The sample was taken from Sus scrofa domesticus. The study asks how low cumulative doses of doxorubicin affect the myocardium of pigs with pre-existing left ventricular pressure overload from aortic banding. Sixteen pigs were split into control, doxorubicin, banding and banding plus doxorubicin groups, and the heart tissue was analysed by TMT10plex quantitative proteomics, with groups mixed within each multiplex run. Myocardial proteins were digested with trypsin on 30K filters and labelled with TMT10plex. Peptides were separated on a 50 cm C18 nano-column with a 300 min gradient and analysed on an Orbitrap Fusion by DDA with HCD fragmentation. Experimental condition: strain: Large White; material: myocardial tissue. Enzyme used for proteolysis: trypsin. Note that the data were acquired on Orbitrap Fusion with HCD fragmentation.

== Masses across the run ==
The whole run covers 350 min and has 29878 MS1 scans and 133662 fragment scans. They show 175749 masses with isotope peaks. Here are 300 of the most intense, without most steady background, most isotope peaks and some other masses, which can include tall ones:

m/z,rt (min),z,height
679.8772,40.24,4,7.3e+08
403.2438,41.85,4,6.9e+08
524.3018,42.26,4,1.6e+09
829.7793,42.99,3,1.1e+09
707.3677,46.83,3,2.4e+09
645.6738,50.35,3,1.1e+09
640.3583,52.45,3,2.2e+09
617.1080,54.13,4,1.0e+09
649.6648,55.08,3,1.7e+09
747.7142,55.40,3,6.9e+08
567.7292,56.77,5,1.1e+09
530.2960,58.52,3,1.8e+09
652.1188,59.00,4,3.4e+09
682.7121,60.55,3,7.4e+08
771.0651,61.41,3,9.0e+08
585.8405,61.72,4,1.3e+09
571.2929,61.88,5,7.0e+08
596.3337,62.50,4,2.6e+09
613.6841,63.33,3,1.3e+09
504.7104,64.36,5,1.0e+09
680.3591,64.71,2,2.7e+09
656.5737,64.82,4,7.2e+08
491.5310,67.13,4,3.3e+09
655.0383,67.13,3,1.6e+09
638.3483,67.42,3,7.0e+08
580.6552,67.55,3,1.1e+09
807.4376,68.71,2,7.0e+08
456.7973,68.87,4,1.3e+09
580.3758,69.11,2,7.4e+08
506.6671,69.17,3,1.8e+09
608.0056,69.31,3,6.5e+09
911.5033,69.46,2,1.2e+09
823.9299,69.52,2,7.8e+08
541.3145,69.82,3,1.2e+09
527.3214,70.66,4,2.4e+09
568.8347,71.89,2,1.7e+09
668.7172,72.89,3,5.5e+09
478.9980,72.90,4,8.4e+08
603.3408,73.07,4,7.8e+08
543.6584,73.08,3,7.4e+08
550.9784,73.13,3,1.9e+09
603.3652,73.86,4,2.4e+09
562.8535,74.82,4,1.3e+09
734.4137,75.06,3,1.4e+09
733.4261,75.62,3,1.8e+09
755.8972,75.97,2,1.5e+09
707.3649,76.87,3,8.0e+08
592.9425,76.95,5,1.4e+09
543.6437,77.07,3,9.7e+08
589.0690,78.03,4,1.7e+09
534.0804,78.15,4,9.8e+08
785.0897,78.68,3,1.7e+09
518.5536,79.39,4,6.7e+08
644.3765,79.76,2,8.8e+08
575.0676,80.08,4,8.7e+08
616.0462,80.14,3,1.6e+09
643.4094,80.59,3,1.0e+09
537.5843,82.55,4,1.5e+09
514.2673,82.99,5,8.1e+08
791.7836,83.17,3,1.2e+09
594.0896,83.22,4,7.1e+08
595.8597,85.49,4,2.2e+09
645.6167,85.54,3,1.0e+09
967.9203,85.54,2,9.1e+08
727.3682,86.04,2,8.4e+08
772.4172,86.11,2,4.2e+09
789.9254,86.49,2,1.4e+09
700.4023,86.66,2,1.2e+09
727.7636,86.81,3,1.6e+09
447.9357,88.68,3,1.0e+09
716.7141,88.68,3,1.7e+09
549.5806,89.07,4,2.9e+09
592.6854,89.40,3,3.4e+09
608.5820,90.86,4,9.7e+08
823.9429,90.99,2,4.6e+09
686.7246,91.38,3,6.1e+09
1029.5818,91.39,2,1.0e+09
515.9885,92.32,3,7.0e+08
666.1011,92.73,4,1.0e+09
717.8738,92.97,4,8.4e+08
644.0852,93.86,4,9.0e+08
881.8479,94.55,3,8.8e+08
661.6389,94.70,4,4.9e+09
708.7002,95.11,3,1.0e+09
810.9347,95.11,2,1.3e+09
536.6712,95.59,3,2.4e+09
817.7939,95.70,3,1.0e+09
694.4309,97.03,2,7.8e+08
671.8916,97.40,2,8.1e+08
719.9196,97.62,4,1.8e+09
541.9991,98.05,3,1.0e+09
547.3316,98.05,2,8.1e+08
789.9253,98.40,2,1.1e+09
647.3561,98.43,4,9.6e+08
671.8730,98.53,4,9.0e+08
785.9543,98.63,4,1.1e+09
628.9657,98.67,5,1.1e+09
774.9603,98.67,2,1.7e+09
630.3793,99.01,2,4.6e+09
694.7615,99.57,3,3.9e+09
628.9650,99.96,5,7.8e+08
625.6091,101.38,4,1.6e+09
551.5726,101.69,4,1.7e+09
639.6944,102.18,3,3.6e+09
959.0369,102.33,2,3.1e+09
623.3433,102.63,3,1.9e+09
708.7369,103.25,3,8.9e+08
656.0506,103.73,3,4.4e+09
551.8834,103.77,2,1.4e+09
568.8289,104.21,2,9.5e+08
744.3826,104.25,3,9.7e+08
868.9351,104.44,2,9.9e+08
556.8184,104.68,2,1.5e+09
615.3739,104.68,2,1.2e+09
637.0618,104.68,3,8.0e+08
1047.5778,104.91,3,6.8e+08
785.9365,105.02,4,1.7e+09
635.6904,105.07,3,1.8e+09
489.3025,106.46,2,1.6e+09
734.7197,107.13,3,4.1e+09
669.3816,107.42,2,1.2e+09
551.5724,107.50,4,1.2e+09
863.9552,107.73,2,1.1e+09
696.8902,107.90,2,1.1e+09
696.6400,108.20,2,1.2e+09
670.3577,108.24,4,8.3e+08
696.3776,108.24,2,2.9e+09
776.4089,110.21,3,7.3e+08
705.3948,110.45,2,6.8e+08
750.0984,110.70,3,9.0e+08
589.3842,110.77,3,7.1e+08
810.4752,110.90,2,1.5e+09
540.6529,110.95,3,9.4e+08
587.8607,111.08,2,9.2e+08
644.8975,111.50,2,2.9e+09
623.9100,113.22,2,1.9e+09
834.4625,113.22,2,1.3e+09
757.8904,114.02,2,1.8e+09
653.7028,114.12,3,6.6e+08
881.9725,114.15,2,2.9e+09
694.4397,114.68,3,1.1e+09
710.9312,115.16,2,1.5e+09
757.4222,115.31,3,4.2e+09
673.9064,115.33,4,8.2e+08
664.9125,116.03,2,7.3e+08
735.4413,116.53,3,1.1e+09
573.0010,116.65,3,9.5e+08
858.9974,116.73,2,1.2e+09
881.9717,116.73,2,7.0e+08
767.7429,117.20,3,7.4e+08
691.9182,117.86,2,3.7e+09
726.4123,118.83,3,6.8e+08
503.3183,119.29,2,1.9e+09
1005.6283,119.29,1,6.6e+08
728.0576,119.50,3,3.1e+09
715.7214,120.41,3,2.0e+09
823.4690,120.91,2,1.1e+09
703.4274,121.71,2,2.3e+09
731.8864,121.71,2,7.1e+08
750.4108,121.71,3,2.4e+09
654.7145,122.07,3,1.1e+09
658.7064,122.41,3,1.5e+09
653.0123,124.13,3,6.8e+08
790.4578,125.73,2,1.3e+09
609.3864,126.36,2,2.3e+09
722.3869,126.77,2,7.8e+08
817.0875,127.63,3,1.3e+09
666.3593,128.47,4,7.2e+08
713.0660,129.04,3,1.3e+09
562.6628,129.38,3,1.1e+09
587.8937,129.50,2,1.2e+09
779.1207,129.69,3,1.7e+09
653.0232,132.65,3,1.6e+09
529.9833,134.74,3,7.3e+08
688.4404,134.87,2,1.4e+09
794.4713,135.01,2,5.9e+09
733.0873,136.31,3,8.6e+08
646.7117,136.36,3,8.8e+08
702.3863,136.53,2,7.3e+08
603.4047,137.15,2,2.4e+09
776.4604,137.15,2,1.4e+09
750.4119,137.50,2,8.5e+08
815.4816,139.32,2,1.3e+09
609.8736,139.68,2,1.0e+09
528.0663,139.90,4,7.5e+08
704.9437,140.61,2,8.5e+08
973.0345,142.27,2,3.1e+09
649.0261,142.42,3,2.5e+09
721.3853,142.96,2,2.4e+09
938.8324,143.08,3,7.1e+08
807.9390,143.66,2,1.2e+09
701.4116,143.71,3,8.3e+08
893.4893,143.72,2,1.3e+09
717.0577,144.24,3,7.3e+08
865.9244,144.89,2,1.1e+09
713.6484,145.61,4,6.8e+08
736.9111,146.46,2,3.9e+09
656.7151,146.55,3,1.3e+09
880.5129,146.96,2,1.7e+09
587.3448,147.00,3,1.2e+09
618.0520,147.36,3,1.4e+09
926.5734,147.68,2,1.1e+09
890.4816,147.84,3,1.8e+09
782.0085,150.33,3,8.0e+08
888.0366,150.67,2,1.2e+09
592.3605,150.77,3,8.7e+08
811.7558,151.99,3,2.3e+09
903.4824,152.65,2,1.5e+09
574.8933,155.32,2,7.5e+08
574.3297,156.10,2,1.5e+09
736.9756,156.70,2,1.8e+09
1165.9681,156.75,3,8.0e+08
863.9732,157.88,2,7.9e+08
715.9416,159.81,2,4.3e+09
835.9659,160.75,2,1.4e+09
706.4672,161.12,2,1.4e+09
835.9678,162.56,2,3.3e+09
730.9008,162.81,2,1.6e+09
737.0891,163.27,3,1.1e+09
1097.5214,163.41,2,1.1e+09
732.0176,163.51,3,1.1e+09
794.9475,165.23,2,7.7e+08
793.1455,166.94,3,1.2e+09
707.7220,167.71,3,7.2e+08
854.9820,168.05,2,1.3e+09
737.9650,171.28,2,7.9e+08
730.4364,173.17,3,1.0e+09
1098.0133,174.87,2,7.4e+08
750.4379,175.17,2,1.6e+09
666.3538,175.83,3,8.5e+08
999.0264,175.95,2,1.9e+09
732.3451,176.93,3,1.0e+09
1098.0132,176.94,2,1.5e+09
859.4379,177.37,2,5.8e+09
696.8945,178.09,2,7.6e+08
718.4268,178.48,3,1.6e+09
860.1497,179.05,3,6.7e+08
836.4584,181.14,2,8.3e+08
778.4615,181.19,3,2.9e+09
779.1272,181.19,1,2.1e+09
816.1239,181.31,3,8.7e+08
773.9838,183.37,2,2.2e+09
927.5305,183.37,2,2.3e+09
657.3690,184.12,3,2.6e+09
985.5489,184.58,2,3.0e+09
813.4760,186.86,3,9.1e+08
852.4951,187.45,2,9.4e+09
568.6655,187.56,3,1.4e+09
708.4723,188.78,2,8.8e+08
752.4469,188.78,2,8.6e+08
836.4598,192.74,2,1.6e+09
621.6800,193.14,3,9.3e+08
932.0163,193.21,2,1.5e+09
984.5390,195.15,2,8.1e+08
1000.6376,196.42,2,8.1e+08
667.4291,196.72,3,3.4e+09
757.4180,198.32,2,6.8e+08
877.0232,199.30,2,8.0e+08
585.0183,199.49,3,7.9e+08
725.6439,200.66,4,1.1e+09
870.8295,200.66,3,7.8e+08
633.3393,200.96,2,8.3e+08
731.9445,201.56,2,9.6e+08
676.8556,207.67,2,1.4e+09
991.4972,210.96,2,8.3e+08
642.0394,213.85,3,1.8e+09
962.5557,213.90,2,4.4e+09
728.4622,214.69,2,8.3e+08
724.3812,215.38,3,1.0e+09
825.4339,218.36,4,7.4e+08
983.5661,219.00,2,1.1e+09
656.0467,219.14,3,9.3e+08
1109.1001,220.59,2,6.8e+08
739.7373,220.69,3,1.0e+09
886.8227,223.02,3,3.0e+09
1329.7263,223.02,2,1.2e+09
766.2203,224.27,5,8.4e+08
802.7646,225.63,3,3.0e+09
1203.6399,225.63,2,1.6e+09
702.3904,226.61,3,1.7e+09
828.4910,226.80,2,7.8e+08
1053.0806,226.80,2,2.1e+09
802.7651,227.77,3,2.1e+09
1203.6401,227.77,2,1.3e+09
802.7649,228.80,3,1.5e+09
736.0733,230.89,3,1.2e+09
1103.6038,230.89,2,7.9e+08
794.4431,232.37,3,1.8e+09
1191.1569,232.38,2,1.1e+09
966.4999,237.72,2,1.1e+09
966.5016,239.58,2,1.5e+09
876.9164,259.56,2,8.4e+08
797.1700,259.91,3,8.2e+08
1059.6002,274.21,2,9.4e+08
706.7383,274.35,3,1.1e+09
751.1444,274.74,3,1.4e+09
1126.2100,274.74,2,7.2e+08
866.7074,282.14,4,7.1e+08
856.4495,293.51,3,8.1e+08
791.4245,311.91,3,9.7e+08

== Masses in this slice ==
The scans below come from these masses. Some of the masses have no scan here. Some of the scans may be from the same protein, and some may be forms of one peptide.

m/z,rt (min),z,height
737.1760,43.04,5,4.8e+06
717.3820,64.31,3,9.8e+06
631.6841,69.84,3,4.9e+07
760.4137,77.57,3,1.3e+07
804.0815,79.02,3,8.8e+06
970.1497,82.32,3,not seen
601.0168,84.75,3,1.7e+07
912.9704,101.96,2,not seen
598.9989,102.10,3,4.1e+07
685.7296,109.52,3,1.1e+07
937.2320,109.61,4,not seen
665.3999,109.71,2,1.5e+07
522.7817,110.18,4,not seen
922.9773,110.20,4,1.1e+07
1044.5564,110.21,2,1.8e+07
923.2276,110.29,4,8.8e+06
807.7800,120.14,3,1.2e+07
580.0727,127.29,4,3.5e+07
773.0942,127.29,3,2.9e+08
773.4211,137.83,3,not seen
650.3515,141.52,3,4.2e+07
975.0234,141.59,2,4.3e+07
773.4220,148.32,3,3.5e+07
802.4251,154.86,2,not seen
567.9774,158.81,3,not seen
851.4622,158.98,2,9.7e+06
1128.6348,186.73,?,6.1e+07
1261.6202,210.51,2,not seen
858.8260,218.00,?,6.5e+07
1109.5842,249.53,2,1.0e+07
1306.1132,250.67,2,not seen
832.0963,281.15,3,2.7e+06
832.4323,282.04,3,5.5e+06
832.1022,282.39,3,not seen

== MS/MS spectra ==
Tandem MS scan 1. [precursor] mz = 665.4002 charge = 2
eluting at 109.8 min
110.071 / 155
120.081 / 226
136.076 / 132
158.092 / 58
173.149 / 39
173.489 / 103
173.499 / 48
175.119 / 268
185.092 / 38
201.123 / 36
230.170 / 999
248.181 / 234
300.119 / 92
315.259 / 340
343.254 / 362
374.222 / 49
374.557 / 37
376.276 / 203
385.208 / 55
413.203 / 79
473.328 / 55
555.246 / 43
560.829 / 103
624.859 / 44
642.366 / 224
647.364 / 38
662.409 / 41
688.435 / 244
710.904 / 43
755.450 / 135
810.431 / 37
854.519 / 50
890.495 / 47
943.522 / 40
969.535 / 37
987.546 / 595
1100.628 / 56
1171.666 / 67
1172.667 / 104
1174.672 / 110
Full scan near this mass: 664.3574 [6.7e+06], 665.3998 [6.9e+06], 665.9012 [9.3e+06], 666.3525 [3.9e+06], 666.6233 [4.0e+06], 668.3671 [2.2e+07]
Best match: (+229.16)-LPSDIVTTVR (0.99)
Ions assigned: 175.119 (y1); 688.435 (y6); 890.495 (y8); 987.546 (y9); 343.254 (b1); 642.366 (b4); 755.450 (b5); 854.519 (b6); 158.092 (y1-NH3); 969.535 (y9-H2O); 315.259 (a1); 185.092 (internal-PS); 201.123 (internal-VT); 300.119 (internal-PSD); 413.203 (internal-PSDI); 230.170 (intact tag)

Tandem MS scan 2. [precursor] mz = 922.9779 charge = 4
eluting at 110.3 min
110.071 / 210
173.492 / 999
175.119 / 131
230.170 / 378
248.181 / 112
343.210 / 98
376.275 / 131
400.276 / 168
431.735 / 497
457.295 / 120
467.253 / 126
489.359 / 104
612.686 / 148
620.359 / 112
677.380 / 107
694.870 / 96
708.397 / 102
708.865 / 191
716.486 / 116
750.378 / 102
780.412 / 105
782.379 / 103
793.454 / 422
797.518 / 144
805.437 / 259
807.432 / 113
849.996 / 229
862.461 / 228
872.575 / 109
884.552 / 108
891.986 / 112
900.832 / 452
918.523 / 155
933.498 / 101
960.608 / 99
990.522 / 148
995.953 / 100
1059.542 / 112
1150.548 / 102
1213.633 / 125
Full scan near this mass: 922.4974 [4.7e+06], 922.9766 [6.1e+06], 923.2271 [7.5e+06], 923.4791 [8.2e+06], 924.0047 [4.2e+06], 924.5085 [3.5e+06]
Best match: (+229.16)-GIGYGQGAGC(+57.02)LSTDTGEHLGLQFQQSPK(+229.16)PAR (0.99)
Ions assigned: 175.119 (y1); 343.210 (y3); 797.518 (y5); 884.552 (y6); 708.397 (y10^2+); 793.454 (y12^2+); 849.996 (y13^2+); 918.523 (y14^2+); 612.686 (y14^3+); 780.412 (y19^3+); 1213.633 (y20^2+); 400.276 (b2); 457.295 (b3); 620.359 (b4); 677.380 (b5); 805.437 (b6); 862.461 (b7); 933.498 (b8); 990.522 (b9); 1150.548 (b10); 995.953 (b18^2+); 110.071 (H immonium); 230.170 (intact tag)

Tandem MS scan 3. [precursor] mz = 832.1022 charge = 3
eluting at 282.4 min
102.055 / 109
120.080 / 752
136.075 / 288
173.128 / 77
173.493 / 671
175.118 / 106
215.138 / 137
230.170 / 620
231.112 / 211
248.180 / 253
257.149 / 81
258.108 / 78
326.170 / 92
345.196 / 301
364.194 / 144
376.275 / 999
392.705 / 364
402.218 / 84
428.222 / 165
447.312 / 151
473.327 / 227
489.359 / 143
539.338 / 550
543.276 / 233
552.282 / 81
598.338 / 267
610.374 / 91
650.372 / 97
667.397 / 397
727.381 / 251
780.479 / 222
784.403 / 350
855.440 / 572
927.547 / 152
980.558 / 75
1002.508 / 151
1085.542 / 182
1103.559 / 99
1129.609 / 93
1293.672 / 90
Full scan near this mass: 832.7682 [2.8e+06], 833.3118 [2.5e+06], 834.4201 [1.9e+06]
Best match: (+229.16)-N(+0.98)GPVEGAFTVYSDFLQYK(+229.16) (0.99)
Ions assigned: 376.275 (y1); 539.338 (y2); 667.397 (y3); 780.479 (y4); 927.547 (y5); 1129.609 (y7); 345.196 (b1); 402.218 (b2); 598.338 (b4); 727.381 (b5); 784.403 (b6); 855.440 (b7); 1002.508 (b8); 1103.559 (b9); 650.372 (y3-NH3); 1085.542 (b9-H2O); 258.108 (internal-EGA); 326.170 (internal-PVE); 552.282 (internal-FLQY); 102.055 (E immonium); 120.080 (F immonium); 136.075 (Y immonium); 230.170 (intact tag)

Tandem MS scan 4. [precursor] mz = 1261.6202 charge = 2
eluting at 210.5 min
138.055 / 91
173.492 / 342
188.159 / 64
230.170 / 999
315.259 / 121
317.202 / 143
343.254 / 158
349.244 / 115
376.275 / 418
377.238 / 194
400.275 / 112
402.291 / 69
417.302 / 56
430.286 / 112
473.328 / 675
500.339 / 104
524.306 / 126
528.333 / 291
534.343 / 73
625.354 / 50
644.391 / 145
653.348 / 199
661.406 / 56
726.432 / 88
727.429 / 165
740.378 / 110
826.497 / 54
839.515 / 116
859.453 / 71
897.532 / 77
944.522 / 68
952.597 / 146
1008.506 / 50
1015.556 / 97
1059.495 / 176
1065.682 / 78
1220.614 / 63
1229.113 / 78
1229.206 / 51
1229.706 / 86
Best match: unknown

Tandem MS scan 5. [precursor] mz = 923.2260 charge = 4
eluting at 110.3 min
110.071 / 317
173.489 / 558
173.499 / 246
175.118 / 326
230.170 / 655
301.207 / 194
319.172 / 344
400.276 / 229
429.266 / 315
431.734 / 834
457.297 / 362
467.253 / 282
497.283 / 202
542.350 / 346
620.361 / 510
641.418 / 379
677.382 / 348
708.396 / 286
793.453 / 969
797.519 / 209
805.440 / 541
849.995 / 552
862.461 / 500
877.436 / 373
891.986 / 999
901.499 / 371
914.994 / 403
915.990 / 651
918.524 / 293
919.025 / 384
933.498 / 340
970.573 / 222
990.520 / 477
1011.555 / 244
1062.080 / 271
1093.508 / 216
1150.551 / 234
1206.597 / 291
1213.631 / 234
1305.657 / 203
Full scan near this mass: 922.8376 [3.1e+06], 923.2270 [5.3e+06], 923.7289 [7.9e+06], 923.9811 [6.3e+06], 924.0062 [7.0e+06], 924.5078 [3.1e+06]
Best match: (+229.16)-GIGYGQGAGC(+57.02)LSTDTGEHLGLQFQQSPK(+229.16)PAR selected as M+1 (0.99)
Ions assigned: 175.118 (y1); 797.519 (y5); 708.396 (y10^2+); 793.453 (y12^2+); 849.995 (y13^2+); 918.524 (y14^2+); 1011.555 (y16^2+); 1062.080 (y17^2+); 1213.631 (y20^2+); 400.276 (b2); 457.297 (b3); 620.361 (b4); 677.382 (b5); 805.440 (b6); 862.461 (b7); 933.498 (b8); 990.520 (b9); 1150.551 (b10); 542.350 (internal-SPK(+229.16)); 110.071 (H immonium); 230.170 (intact tag); 919.025 (y14^2+ M+1)

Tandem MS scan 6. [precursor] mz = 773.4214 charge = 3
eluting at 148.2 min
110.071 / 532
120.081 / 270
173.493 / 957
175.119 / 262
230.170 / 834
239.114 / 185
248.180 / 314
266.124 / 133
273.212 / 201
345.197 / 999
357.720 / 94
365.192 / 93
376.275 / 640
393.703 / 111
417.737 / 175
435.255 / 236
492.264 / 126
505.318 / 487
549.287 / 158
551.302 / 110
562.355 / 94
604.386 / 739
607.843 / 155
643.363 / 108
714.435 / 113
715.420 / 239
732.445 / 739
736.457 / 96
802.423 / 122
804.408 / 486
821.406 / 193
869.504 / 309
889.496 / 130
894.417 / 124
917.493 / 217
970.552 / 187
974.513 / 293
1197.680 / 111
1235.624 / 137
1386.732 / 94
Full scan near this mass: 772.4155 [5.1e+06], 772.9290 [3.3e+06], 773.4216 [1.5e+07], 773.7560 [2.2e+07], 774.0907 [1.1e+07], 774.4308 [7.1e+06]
Best match: (+229.16)-N(+0.98)FGPTGIGFGGLTHQVEK(+229.16) (0.99)
Ions assigned: 376.275 (y1); 505.318 (y2); 604.386 (y3); 732.445 (y4); 869.504 (y5); 435.255 (y5^2+); 970.552 (y6); 1197.680 (y9); 345.197 (b1); 492.264 (b2); 549.287 (b3); 804.408 (b6); 917.493 (b7); 974.513 (b8); 1235.624 (b11); 714.435 (y4-H2O); 715.420 (y4-NH3); 357.720 (y4-H2O^2+); 889.496 (a7); 239.114 (internal-TH); 266.124 (internal-HQ); 365.192 (internal-HQV); 110.071 (H immonium); 120.081 (F immonium); 230.170 (intact tag)

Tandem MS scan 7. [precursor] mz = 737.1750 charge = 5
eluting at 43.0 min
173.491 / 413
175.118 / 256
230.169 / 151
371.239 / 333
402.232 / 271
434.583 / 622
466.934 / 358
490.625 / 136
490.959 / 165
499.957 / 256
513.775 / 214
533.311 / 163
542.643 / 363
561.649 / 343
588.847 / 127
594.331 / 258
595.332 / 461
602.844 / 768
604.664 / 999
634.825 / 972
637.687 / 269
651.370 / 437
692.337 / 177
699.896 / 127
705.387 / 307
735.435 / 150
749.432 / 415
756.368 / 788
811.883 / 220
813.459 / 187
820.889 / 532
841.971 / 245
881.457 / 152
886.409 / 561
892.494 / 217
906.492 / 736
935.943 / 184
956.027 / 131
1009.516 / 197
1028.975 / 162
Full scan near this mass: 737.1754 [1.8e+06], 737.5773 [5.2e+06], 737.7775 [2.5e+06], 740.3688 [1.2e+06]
Best match: (+229.16)-GRRP(+15.99)QYSNPPVQGEVMEGADNQGAGEQGRPVR (0.30); else (+229.16)-GRRPQYSNP(+15.99)PVQGEVMEGADNQGAGEQGRPVR (0.30); else (+229.16)-GRRPQYSNPP(+15.99)VQGEVMEGADNQGAGEQGRPVR (0.30)
Same sequence; the site is what is uncertain.
Ions assigned (first sequence): 175.118 (y1); 371.239 (y3); 513.775 (y10^2+); 634.825 (y12^2+); 692.337 (y13^2+); 756.368 (y15^2+); 820.889 (y16^2+); 886.409 (y17^2+); 935.943 (y18^2+); 1028.975 (y20^2+); 881.457 (y8-NH3); 1009.516 (y10-NH3); 811.883 (y16-H2O^2+); 230.169 (intact tag)

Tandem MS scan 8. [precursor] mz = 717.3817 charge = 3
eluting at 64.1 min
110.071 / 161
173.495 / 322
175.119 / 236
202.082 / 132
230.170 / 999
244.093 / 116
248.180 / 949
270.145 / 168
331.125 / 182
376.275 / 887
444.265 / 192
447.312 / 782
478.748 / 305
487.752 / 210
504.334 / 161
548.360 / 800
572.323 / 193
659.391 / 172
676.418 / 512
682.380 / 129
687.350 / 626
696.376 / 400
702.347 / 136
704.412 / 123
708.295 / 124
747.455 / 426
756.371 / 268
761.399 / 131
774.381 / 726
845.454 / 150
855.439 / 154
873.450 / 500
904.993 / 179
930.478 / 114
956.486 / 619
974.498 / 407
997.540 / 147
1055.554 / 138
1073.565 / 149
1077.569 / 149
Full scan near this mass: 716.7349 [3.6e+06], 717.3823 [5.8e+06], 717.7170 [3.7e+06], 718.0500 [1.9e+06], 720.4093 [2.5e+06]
Best match: (+229.16)-DVQDSVTVSNEAQTAK(+229.16) (0.99)
Ions assigned: 376.275 (y1); 447.312 (y2); 548.360 (y3); 676.418 (y4); 747.455 (y5); 1077.569 (y8); 444.265 (b2); 572.323 (b3); 687.350 (b4); 774.381 (b5); 873.450 (b6); 974.498 (b7); 1073.565 (b8); 659.391 (y4-NH3); 756.371 (b5-H2O); 855.439 (b6-H2O); 956.486 (b7-H2O); 1055.554 (b8-H2O); 845.454 (a6); 202.082 (internal-SN); 244.093 (internal-QD); 331.125 (internal-QDS); 230.170 (intact tag)

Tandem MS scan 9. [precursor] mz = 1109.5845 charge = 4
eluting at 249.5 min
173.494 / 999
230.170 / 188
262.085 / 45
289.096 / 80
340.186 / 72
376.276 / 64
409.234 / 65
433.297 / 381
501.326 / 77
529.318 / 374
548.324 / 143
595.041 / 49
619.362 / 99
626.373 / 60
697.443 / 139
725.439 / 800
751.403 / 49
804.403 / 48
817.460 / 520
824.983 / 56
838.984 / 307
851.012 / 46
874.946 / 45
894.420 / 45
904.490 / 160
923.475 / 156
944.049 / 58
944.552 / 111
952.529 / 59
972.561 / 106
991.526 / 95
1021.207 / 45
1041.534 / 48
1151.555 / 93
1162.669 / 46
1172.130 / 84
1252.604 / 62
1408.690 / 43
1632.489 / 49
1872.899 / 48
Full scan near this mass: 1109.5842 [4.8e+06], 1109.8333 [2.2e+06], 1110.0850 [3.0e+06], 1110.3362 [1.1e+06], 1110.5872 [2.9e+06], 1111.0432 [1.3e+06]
Best match: none found
Some peaks fit a peptide that may have been co-isolated: (+229.16)-EGIPVPPPDTSK(+229.16)PLGPDDAIDALSLDLTC(+57.02)SSPTADGK(+229.16), charge 4, m/z 1109.33; its peaks: 376.276 (y1); 433.297 (y2); 529.318 (b3); 548.324 (y3); 619.362 (y4); 626.373 (b4); 725.439 (b5); 817.460 (y6); 904.490 (y7); 991.526 (y8); 1151.555 (y9); 1252.604 (y10)

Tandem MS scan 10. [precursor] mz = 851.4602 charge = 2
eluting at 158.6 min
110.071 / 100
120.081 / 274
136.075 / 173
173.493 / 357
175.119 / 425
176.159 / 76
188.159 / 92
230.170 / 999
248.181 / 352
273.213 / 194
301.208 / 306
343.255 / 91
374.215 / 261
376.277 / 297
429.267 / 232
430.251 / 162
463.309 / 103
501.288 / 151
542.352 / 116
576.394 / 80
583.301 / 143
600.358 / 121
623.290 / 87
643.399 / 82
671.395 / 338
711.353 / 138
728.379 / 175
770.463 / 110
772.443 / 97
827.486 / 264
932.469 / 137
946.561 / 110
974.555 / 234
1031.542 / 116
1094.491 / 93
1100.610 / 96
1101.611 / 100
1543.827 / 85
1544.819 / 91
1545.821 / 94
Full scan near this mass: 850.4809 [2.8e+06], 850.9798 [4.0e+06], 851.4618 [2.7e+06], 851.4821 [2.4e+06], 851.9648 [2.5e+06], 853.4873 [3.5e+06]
Best match: (+229.16)-AQLEVGFPPVMER (0.99)
Ions assigned: 175.119 (y1); 728.379 (y6); 932.469 (y8); 1031.542 (y9); 301.208 (b1); 429.267 (b2); 542.352 (b3); 671.395 (b4); 770.463 (b5); 827.486 (b6); 974.555 (b7); 711.353 (y6-NH3); 273.213 (a1); 643.399 (a4); 946.561 (a7); 120.081 (F immonium); 230.170 (intact tag)

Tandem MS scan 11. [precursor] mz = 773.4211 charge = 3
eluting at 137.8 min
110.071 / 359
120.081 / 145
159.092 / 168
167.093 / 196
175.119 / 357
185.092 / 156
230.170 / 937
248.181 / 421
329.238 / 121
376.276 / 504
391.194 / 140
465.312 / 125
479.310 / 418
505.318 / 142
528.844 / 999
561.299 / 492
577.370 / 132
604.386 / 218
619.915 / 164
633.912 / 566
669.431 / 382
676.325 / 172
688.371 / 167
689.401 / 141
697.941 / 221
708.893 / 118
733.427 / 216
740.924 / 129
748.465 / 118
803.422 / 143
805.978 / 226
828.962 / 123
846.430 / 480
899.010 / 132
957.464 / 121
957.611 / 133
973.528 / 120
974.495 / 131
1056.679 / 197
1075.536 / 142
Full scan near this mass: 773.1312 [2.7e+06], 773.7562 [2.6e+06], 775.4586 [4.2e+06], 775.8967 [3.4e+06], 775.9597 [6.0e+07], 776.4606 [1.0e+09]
Same precursor as scan 6, but 10 min earlier. A modification may sit on another residue here, which would move the fragments between the two sites. Shared peaks include scan 6's y1, y2 and y3.
Best match: (+229.16)-NFGPTGIGFGGLTHQ(+0.98)VEK(+229.16) (0.90)
Ions assigned: 376.276 (y1); 505.318 (y2); 604.386 (y3); 733.427 (y4); 803.422 (b6); 973.528 (b8); 110.071 (H immonium); 120.081 (F immonium); 230.170 (intact tag)

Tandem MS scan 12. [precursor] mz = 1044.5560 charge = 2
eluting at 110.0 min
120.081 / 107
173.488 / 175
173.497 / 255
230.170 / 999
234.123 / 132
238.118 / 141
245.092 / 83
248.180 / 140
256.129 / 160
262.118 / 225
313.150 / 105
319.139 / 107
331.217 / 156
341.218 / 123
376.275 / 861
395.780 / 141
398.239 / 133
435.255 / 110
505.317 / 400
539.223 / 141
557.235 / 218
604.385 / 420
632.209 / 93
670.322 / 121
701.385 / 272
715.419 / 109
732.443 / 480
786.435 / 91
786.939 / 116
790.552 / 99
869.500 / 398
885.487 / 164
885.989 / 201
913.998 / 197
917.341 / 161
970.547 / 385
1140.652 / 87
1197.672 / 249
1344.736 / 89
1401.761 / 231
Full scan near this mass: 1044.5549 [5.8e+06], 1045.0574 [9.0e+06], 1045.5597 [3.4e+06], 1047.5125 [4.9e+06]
Against scan 11, this peptide measures about 230.14 Da lighter. The peaks in common include that scan's y1, y2 and y3.
Best match: NFGPTGIGFGGLTHQVEK(+229.16) (0.99)
Ions assigned: 376.275 (y1); 505.317 (y2); 604.385 (y3); 732.443 (y4); 869.500 (y5); 970.547 (y6); 1140.652 (y8); 1197.672 (y9); 1344.736 (y10); 1401.761 (y11); 701.385 (y11^2+); 786.435 (y13^2+); 885.487 (y15^2+); 913.998 (y16^2+); 262.118 (b2); 319.139 (b3); 715.419 (y4-NH3); 245.092 (b2-NH3); 557.235 (b6-NH3); 670.322 (b7-NH3); 234.123 (a2); 238.118 (internal-GPT-H2O); 256.129 (internal-GPT); 313.150 (internal-GPTG); 120.081 (F immonium); 230.170 (intact tag); 786.939 (y13^2+ M+1); 885.989 (y15^2+ M+1)

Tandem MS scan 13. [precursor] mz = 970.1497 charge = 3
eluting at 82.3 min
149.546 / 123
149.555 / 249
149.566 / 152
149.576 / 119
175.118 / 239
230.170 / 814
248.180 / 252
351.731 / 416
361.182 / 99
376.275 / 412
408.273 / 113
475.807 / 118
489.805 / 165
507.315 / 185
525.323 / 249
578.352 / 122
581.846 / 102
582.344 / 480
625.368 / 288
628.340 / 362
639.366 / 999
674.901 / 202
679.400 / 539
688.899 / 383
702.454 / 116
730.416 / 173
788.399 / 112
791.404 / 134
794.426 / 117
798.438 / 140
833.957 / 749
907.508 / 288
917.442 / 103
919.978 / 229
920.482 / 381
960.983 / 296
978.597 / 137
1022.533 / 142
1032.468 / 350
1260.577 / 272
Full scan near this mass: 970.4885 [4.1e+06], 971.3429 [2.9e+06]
Best match: unknown

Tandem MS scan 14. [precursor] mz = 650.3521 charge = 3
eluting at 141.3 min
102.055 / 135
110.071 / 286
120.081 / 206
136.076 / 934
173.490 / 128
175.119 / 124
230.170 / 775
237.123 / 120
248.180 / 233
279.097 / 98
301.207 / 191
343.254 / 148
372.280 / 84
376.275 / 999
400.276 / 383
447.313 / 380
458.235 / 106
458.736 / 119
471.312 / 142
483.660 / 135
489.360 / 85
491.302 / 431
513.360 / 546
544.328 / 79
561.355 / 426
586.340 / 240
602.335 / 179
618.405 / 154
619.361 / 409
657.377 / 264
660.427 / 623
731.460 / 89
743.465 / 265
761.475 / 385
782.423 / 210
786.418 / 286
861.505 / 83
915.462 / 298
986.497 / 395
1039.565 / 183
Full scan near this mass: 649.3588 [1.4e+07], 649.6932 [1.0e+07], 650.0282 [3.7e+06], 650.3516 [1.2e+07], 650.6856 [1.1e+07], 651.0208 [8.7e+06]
Best match: (+229.16)-AVLFTYDQYQDK(+229.16) (0.99)
Ions assigned: 376.275 (y1); 491.302 (y2); 619.361 (y3); 782.423 (y4); 301.207 (b1); 400.276 (b2); 513.360 (b3); 660.427 (b4); 761.475 (b5); 1039.565 (b7); 602.335 (y3-NH3); 743.465 (b5-H2O); 372.280 (a2); 279.097 (internal-YD); 120.081 (F immonium); 136.076 (Y immonium); 230.170 (intact tag)
Apparently also in the isolation window: (+229.16)-LQDAEEAVEAVNAK(+229.16), charge 3, m/z 649.03; its peaks: 447.313 (y2); 471.312 (b2); 561.355 (y3); 586.340 (b3); 657.377 (b4); 731.460 (y5); 786.418 (b5); 915.462 (b6); 986.497 (b7)

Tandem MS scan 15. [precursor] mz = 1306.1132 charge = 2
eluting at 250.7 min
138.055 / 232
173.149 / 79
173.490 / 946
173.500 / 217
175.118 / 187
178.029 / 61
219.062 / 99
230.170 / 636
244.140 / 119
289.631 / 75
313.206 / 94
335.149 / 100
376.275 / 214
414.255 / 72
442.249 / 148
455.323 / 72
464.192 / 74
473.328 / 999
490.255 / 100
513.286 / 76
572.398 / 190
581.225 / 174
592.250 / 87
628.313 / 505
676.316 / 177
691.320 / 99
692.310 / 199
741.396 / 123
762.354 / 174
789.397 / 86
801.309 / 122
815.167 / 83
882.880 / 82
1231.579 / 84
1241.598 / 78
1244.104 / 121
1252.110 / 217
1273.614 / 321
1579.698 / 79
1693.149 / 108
Best match: unidentified

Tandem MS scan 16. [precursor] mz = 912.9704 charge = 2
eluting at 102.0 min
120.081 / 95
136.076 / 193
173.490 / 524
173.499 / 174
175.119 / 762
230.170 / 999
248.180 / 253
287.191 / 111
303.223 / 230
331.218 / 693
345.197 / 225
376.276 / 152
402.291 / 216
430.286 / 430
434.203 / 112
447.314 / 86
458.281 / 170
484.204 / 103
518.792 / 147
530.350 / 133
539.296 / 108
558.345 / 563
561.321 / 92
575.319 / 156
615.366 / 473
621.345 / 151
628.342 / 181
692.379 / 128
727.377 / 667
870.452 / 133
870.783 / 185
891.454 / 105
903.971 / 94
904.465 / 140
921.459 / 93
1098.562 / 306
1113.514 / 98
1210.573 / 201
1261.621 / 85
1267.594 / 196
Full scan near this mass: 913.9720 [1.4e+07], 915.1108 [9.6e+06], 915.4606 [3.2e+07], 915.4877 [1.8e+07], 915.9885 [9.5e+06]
Best match: (+229.16)-TVQGPPSSDYIFER (0.99)
Ions assigned: 175.119 (y1); 727.377 (y5); 1113.514 (y9); 1210.573 (y10); 1267.594 (y11); 331.218 (b1); 430.286 (b2); 558.345 (b3); 615.366 (b4); 1098.562 (b9); 1261.621 (b10); 434.203 (y3-NH3); 303.223 (a1); 402.291 (a2); 530.350 (a3); 903.971 (precursor-H2O^2+); 904.465 (precursor-NH3^2+); 484.204 (internal-PPSSD); 120.081 (F immonium); 136.076 (Y immonium); 230.170 (intact tag)

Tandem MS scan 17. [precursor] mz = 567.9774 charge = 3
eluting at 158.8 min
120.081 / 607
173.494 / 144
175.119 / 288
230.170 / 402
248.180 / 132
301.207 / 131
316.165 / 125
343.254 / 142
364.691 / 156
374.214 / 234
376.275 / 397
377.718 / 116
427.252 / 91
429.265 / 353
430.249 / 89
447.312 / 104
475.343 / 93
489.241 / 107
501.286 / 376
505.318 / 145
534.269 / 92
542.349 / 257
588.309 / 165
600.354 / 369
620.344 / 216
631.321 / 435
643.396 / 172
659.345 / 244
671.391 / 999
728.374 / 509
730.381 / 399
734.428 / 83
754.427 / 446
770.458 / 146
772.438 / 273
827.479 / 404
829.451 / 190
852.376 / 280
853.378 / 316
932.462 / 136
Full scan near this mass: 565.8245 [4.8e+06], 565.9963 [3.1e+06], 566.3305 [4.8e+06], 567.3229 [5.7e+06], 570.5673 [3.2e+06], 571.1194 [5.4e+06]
The same neutral mass as scan 10, at another charge and at about the same time. Shared peaks include scan 10's b2, b3, b4, b5, b6, y1, y6 and y8.
Best match: (+229.16)-AQLEVGFPPVMER (0.99)
Ions assigned: 175.119 (y1); 534.269 (y4); 631.321 (y5); 316.165 (y5^2+); 728.374 (y6); 364.691 (y6^2+); 932.462 (y8); 301.207 (b1); 429.265 (b2); 542.349 (b3); 671.391 (b4); 770.458 (b5); 827.479 (b6); 643.396 (a4); 120.081 (F immonium); 230.170 (intact tag)

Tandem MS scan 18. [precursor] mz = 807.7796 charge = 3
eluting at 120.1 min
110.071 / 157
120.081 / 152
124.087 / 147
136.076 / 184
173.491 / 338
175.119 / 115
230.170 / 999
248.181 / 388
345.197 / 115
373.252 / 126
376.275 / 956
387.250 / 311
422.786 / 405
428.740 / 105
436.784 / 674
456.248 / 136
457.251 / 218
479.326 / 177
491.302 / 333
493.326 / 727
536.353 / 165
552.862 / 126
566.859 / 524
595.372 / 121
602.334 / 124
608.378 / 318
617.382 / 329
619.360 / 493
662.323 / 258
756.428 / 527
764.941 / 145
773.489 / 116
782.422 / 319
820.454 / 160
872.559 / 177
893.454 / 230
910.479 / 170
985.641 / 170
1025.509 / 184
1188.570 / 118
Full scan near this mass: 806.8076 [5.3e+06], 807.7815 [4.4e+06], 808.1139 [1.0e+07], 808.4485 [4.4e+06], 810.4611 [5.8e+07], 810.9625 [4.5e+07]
Compared with scan 14, this peptide measures about 472.28 Da heavier. Shared peaks include that scan's y1, y2, y3 and y4. Moved by the same mass: scan 14's b1 to 773.489 (b3 here), b2 to 872.559 (b4 here), b3 to 985.641 (b5 here).
Best match: (+229.16)-DK(+229.16)AVLFTYDQYQDK(+229.16) (0.99)
Ions assigned: 376.275 (y1); 491.302 (y2); 619.360 (y3); 782.422 (y4); 910.479 (y5); 1025.509 (y6); 1188.570 (y7); 345.197 (b1); 773.489 (b3); 387.250 (b3^2+); 872.559 (b4); 436.784 (b4^2+); 985.641 (b5); 493.326 (b5^2+); 566.859 (b6^2+); 617.382 (b7^2+); 756.428 (b9^2+); 820.454 (b10^2+); 602.334 (y3-NH3); 893.454 (y5-NH3); 608.378 (b7-H2O^2+); 120.081 (F immonium); 136.076 (Y immonium); 230.170 (intact tag)

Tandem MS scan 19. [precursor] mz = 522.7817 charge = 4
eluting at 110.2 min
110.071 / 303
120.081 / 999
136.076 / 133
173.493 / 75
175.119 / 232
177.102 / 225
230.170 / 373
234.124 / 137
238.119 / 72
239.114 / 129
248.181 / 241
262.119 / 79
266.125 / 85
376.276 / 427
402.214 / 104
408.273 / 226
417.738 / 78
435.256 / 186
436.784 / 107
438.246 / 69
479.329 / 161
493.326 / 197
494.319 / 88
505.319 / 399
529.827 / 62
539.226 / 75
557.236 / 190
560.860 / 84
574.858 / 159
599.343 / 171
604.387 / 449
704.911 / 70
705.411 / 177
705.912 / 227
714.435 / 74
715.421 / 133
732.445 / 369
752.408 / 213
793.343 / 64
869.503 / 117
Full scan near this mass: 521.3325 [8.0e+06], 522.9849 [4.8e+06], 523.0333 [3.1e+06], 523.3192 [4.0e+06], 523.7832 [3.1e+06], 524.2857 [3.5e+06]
The same neutral mass as scan 12, at another charge and at about the same time. Shared peaks include scan 12's b2, y1, y2, y3, y4 and y5.
Best match: NFGPTGIGFGGLTHQVEK(+229.16) (0.90)
Ions assigned: 376.276 (y1); 505.319 (y2); 604.387 (y3); 732.445 (y4); 869.503 (y5); 435.256 (y5^2+); 599.343 (y9^2+); 262.119 (b2); 714.435 (y4-H2O); 715.421 (y4-NH3); 557.236 (b6-NH3); 234.124 (a2); 239.114 (internal-TH); 266.125 (internal-HQ); 110.071 (H immonium); 120.081 (F immonium); 230.170 (intact tag)

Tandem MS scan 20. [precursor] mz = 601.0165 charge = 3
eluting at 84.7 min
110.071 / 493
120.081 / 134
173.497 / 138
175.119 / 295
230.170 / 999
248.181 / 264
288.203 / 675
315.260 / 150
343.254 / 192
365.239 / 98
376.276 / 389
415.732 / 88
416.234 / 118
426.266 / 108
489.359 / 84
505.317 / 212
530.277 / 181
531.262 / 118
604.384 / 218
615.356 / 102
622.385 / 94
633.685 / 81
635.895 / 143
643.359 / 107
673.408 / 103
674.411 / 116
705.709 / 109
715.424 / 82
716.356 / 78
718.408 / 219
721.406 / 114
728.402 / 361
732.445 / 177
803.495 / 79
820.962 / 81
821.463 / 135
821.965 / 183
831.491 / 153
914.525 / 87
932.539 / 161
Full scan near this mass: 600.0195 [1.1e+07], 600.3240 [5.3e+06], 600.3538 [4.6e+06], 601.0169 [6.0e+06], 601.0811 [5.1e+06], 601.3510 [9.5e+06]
Relative to scan 12, the neutral mass is about 287.07 Da lighter. Shared peaks include scan 12's y1, y2, y3 and y4.
Best match: (+229.16)-GIGFGGLTHQVEK(+229.16) (0.98)
Ions assigned: 376.276 (y1); 505.317 (y2); 604.384 (y3); 732.445 (y4); 718.408 (b6); 831.491 (b7); 932.539 (b8); 715.424 (y4-NH3); 914.525 (b8-H2O); 803.495 (a7); 110.071 (H immonium); 120.081 (F immonium); 230.170 (intact tag)

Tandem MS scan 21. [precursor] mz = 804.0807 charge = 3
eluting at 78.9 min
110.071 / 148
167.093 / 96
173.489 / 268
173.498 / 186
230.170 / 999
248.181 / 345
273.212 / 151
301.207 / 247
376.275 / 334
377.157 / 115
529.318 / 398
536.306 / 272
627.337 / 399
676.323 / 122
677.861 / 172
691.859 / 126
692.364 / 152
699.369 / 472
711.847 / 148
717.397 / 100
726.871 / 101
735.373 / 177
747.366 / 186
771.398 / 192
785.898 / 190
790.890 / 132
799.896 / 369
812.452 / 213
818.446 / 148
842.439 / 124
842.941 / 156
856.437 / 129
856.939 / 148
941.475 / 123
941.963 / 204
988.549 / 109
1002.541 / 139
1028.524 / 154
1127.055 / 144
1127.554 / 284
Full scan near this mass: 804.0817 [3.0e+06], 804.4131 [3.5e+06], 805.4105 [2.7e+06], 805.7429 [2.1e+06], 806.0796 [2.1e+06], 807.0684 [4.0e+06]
Best match: (+229.16)-ALDSTTVAAH(+57.02)ESEIYC(+57.02)K(+229.16) (0.90)
Ions assigned: 376.275 (y1); 536.306 (y2); 699.369 (y3); 812.452 (y4); 1028.524 (y6); 676.323 (y8^2+); 711.847 (y9^2+); 747.366 (y10^2+); 301.207 (b1); 529.318 (b3); 717.397 (b5); 818.446 (b6); 988.549 (b8); 627.337 (b10^2+); 691.859 (b11^2+); 735.373 (b12^2+); 799.896 (b13^2+); 856.437 (b14^2+); 790.890 (b13-H2O^2+); 273.212 (a1); 110.071 (H immonium); 230.170 (intact tag); 692.364 (b11^2+ M+1); 856.939 (b14^2+ M+1)

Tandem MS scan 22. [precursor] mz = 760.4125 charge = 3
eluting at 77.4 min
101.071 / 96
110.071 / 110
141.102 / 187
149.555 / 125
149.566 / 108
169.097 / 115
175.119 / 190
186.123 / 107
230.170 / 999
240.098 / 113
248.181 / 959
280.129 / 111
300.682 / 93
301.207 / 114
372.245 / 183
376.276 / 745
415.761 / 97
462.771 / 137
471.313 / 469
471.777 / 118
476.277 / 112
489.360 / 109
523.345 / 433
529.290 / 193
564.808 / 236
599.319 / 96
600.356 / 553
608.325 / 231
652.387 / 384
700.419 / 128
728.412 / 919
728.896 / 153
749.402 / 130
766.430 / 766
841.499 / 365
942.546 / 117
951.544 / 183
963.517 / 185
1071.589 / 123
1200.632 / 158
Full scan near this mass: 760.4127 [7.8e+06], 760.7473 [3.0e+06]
Best match: (+229.16)-DIVGNLTELESEVQM(+15.99)K(+229.16) (0.90)
Ions assigned: 376.276 (y1); 728.412 (b5); 841.499 (b6); 942.546 (b7); 1071.589 (b8); 700.419 (a5); 101.071 (Q immonium); 230.170 (intact tag)

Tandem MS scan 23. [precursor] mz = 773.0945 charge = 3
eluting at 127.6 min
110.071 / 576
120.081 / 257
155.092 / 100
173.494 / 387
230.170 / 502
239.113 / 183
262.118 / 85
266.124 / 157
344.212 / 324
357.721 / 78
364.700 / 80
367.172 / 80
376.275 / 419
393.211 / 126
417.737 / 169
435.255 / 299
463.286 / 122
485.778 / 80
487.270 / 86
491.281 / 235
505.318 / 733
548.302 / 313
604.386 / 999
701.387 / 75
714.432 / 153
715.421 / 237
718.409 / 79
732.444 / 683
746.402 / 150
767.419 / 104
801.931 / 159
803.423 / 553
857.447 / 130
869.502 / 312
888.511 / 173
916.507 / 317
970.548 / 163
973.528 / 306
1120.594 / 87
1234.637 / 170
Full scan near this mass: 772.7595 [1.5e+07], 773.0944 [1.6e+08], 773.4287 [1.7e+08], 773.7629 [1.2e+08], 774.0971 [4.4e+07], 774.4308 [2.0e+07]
Compared with scan 19, this peptide measures about 229.16 Da heavier. Recurring here: scan 19's y1, y2, y3, y4, y5 and y5^2+. Moved by the same mass: that scan's b2 to 491.281.
Best match: (+229.16)-NFGPTGIGFGGLTHQVEK(+229.16) (0.99)
Ions assigned: 376.275 (y1); 505.318 (y2); 604.386 (y3); 732.444 (y4); 869.502 (y5); 435.255 (y5^2+); 970.548 (y6); 485.778 (y6^2+); 701.387 (y11^2+); 344.212 (b1); 491.281 (b2); 548.302 (b3); 746.402 (b5); 803.423 (b6); 916.507 (b7); 973.528 (b8); 1120.594 (b9); 1234.637 (b11); 857.447 (b15^2+); 714.432 (y4-H2O); 715.421 (y4-NH3); 357.721 (y4-H2O^2+); 463.286 (a2); 718.409 (a5); 888.511 (a7); 767.419 (precursor-NH3^3+); 239.113 (internal-TH); 262.118 (internal-GFG); 266.124 (internal-HQ); 367.172 (internal-THQ); 110.071 (H immonium); 120.081 (F immonium); 230.170 (intact tag)

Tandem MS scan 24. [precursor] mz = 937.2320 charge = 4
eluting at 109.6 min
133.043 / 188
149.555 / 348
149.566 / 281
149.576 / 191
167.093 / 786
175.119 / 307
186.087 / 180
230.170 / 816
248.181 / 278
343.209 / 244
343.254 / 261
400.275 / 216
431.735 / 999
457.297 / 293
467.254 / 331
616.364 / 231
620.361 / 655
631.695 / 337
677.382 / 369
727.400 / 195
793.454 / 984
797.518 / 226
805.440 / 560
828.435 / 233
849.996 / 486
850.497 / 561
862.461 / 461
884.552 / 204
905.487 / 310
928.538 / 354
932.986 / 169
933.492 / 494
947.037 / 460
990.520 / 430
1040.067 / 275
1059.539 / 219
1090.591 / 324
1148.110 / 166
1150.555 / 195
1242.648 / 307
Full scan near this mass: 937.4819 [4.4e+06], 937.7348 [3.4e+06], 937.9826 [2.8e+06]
Relative to scan 2, this peptide measures about 57.02 Da heavier. The peaks in common include that scan's b9, b10, y1, y3, y5, y6, y12^2+ and y13^2+. Shifted by that mass, divided by the ion's charge: scan 2's y14^2+ to 947.037, y14^3+ to 631.695.
Best match: (+229.16)-GIGYGQGAGC(+57.02)LSTDTGEH(+57.02)LGLQFQQSPK(+229.16)PAR (0.90)
Ions assigned: 175.119 (y1); 343.209 (y3); 797.518 (y5); 884.552 (y6); 793.454 (y12^2+); 849.996 (y13^2+); 947.037 (y14^2+); 631.695 (y14^3+); 1040.067 (y16^2+); 1090.591 (y17^2+); 727.400 (y17^3+); 1148.110 (y18^2+); 828.435 (y20^3+); 400.275 (b2); 457.297 (b3); 620.361 (b4); 677.382 (b5); 805.440 (b6); 862.461 (b7); 933.492 (b8); 990.520 (b9); 1150.555 (b10); 186.087 (internal-GQ); 133.043 (C(cam) immonium); 230.170 (intact tag); 850.497 (y13^2+ M+1)

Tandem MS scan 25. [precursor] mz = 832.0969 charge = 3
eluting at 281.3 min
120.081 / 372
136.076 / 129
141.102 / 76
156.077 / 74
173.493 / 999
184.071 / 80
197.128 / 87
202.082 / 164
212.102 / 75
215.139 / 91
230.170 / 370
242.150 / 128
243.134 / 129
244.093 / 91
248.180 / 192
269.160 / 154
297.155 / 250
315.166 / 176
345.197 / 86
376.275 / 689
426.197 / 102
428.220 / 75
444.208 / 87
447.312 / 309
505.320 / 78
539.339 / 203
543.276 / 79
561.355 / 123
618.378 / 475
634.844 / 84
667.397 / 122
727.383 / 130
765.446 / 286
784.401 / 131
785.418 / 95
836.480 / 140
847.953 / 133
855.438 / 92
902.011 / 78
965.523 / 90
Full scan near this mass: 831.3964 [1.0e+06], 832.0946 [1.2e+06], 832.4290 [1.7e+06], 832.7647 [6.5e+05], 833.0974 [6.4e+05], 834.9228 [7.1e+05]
The same precursor as scan 3. Recurring here: scan 3's b1, b5, b6, b7, y1, y2 and y3.
Best match: (+229.16)-N(+0.98)GPVEGAFTVYSDFLQYK(+229.16) (0.85)
Ions assigned: 376.275 (y1); 539.339 (y2); 667.397 (y3); 345.197 (b1); 727.383 (b5); 784.401 (b6); 855.438 (b7); 120.081 (F immonium); 136.076 (Y immonium); 230.170 (intact tag)

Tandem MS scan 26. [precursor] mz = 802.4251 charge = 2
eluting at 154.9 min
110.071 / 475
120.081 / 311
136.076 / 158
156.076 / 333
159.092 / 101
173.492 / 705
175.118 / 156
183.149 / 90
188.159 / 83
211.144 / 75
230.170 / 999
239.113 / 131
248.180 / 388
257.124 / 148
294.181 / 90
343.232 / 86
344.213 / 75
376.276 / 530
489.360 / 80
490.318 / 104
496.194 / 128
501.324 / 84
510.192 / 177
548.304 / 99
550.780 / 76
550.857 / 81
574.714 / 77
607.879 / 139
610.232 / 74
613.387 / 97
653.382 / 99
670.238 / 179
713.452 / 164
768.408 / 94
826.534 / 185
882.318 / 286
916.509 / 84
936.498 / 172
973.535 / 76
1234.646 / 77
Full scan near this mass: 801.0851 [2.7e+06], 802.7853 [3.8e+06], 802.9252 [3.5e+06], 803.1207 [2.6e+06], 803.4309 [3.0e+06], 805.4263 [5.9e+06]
Relative to scan 23, the neutral mass is about 713.43 Da lighter. Shared peaks include that scan's b1, b3, b7, b8 and b11. Shifted by that mass: that scan's y5 to 156.076 (y1 here), y6 to 257.124 (y2 here).
Best match: (+229.16)-NFGPTGIGFGGLTH (0.99)
Ions assigned: 156.076 (y1); 257.124 (y2); 344.213 (b1); 548.304 (b3); 916.509 (b7); 973.535 (b8); 1234.646 (b11); 239.113 (y2-H2O); 110.071 (H immonium); 120.081 (F immonium); 230.170 (intact tag)

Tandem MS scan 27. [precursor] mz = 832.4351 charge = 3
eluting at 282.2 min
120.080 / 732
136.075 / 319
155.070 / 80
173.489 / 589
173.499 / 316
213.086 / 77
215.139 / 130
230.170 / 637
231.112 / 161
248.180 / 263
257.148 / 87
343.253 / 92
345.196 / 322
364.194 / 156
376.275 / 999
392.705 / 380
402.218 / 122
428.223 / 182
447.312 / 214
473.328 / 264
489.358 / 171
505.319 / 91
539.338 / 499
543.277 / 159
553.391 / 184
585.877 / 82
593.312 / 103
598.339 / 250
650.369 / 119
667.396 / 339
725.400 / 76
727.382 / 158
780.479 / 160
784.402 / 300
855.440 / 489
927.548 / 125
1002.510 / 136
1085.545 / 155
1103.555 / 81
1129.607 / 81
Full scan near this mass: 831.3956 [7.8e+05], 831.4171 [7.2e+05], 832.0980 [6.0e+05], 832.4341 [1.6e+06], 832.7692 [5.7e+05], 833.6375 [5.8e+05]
Best match: (+229.16)-N(+0.98)GPVEGAFTVYSDFLQYK(+229.16) selected as M+1 (0.85)
Ions assigned: 376.275 (y1); 539.338 (y2); 667.396 (y3); 780.479 (y4); 927.548 (y5); 1129.607 (y7); 345.196 (b1); 402.218 (b2); 598.339 (b4); 727.382 (b5); 784.402 (b6); 855.440 (b7); 1002.510 (b8); 1103.555 (b9); 650.369 (y3-NH3); 1085.545 (b9-H2O); 120.080 (F immonium); 136.075 (Y immonium); 230.170 (intact tag)

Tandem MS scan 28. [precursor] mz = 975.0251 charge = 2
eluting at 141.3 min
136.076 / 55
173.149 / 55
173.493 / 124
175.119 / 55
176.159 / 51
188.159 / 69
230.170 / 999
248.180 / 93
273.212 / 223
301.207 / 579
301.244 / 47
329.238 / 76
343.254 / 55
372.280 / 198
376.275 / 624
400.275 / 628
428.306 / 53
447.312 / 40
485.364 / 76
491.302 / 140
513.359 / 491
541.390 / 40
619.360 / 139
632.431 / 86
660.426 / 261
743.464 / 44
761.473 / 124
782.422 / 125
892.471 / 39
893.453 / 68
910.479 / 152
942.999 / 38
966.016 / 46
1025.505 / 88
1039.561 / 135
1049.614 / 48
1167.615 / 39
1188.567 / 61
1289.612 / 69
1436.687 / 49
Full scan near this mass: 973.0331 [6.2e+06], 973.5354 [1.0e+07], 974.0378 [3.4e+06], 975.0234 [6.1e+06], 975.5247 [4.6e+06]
Same neutral mass as scan 14, at another charge and at about the same time. Shared peaks include scan 14's b3, b4, b5, b7, y1, y2, y3 and y4.
Best match: (+229.16)-AVLFTYDQYQDK(+229.16) (0.99)
Ions assigned: 376.275 (y1); 491.302 (y2); 619.360 (y3); 782.422 (y4); 910.479 (y5); 1025.505 (y6); 1188.567 (y7); 1289.612 (y8); 1436.687 (y9); 301.207 (b1); 400.275 (b2); 513.359 (b3); 660.426 (b4); 761.473 (b5); 1039.561 (b7); 1167.615 (b8); 892.471 (y5-H2O); 893.453 (y5-NH3); 743.464 (b5-H2O); 273.212 (a1); 372.280 (a2); 485.364 (a3); 632.431 (a4); 966.016 (precursor-H2O^2+); 136.076 (Y immonium); 230.170 (intact tag)

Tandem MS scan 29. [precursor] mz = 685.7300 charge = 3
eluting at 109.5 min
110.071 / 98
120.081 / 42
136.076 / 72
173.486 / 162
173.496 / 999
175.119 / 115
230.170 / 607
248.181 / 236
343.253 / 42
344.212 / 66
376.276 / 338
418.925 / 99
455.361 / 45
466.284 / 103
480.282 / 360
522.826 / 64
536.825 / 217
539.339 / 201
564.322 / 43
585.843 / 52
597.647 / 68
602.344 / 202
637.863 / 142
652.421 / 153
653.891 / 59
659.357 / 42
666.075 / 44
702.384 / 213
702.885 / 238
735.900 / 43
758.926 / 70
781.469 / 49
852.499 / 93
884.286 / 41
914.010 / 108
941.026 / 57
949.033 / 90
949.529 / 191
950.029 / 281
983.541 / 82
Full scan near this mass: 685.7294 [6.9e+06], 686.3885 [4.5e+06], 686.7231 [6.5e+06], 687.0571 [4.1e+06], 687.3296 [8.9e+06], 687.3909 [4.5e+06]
Best match: (+229.16)-NEK(+229.16)EIMAEIYK(+229.16) (0.99)
Ions assigned: 376.276 (y1); 539.339 (y2); 652.421 (y3); 781.469 (y4); 852.499 (y5); 983.541 (y6); 344.212 (b1); 480.282 (b4^2+); 536.825 (b5^2+); 602.344 (b6^2+); 637.863 (b7^2+); 702.384 (b8^2+); 758.926 (b9^2+); 136.076 (Y immonium); 230.170 (intact tag); 702.885 (b8^2+ M+1)

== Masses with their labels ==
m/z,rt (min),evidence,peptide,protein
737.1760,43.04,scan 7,(+229.16)-GRRP(+15.99)QYSNPPVQGEVMEGADNQGAGEQGRPVR (site uncertain),YBX1
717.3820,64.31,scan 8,(+229.16)-DVQDSVTVSNEAQTAK(+229.16),CAPZA1
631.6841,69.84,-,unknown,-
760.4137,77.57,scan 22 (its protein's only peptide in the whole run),(+229.16)-DIVGNLTELESEVQM(+15.99)K(+229.16),Golgi apparatus protein 1 (A0A4X1SSM8) (rests on one peptide)
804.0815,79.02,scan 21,(+229.16)-ALDSTTVAAH(+57.02)ESEIYC(+57.02)K(+229.16),CSRP3
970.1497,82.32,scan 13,unknown,-
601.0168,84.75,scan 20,(+229.16)-GIGFGGLTHQVEK(+229.16),CSRP3
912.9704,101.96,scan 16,(+229.16)-TVQGPPSSDYIFER,Ornithine aminotransferase (B0LY44)
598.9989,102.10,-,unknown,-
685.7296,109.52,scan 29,(+229.16)-NEK(+229.16)EIMAEIYK(+229.16),CTSB
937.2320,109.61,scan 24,(+229.16)-GIGYGQGAGC(+57.02)LSTDTGEH(+57.02)LGLQFQQSPK(+229.16)PAR,a variant or close relative of CSRP3
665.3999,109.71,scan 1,(+229.16)-LPSDIVTTVR,Ornithine aminotransferase (B0LY44)
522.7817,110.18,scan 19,NFGPTGIGFGGLTHQVEK(+229.16),CSRP3
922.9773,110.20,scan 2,(+229.16)-GIGYGQGAGC(+57.02)LSTDTGEHLGLQFQQSPK(+229.16)PAR,a variant or close relative of CSRP3
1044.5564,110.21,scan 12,NFGPTGIGFGGLTHQVEK(+229.16),CSRP3
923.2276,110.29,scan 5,(+229.16)-GIGYGQGAGC(+57.02)LSTDTGEHLGLQFQQSPK(+229.16)PAR selected as M+1,a variant or close relative of CSRP3
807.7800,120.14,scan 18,(+229.16)-DK(+229.16)AVLFTYDQYQDK(+229.16),ADIPOQ
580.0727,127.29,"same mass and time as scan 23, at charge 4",(+229.16)-NFGPTGIGFGGLTHQVEK(+229.16),CSRP3
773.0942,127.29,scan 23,(+229.16)-NFGPTGIGFGGLTHQVEK(+229.16),CSRP3
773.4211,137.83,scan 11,(+229.16)-NFGPTGIGFGGLTHQ(+0.98)VEK(+229.16),CSRP3
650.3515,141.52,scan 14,(+229.16)-AVLFTYDQYQDK(+229.16),ADIPOQ
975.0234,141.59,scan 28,(+229.16)-AVLFTYDQYQDK(+229.16),ADIPOQ
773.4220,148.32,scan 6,(+229.16)-N(+0.98)FGPTGIGFGGLTHQVEK(+229.16),CSRP3
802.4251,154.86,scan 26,(+229.16)-NFGPTGIGFGGLTH,CSRP3
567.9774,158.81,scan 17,(+229.16)-AQLEVGFPPVMER,COQ10A
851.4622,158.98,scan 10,(+229.16)-AQLEVGFPPVMER,COQ10A
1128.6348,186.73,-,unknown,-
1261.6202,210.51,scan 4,unknown,-
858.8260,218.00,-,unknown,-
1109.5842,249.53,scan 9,unknown,-
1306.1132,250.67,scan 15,unknown,-
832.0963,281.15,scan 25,(+229.16)-N(+0.98)GPVEGAFTVYSDFLQYK(+229.16),CTSB
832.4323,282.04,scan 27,(+229.16)-N(+0.98)GPVEGAFTVYSDFLQYK(+229.16) selected as M+1,CTSB
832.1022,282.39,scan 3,(+229.16)-N(+0.98)GPVEGAFTVYSDFLQYK(+229.16),CTSB

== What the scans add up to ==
- Scans 1 and 16: 2 peptides of Ornithine aminotransferase (B0LY44). These scans cover residues 33-46 and 363-372 of its 439 residues.
- Scans 2, 5, 6, 11, 12, 19, 20, 21, 23, 24 and 26: 5 peptides of Cysteine and glycine rich protein 3 (CSRP3, F6Q6A7) or of its close relatives.
- Scans 3, 25, 27 and 29: 2 peptides of Cathepsin B (CTSB, A1E295). These scans cover residues 235-263 of its 335 residues.
- Scans 14, 18 and 28: 2 peptides of Adiponectin, C1Q and collagen domain containing (ADIPOQ, A0A8D1XIV2). These scans cover residues 267-280 of its 332 residues.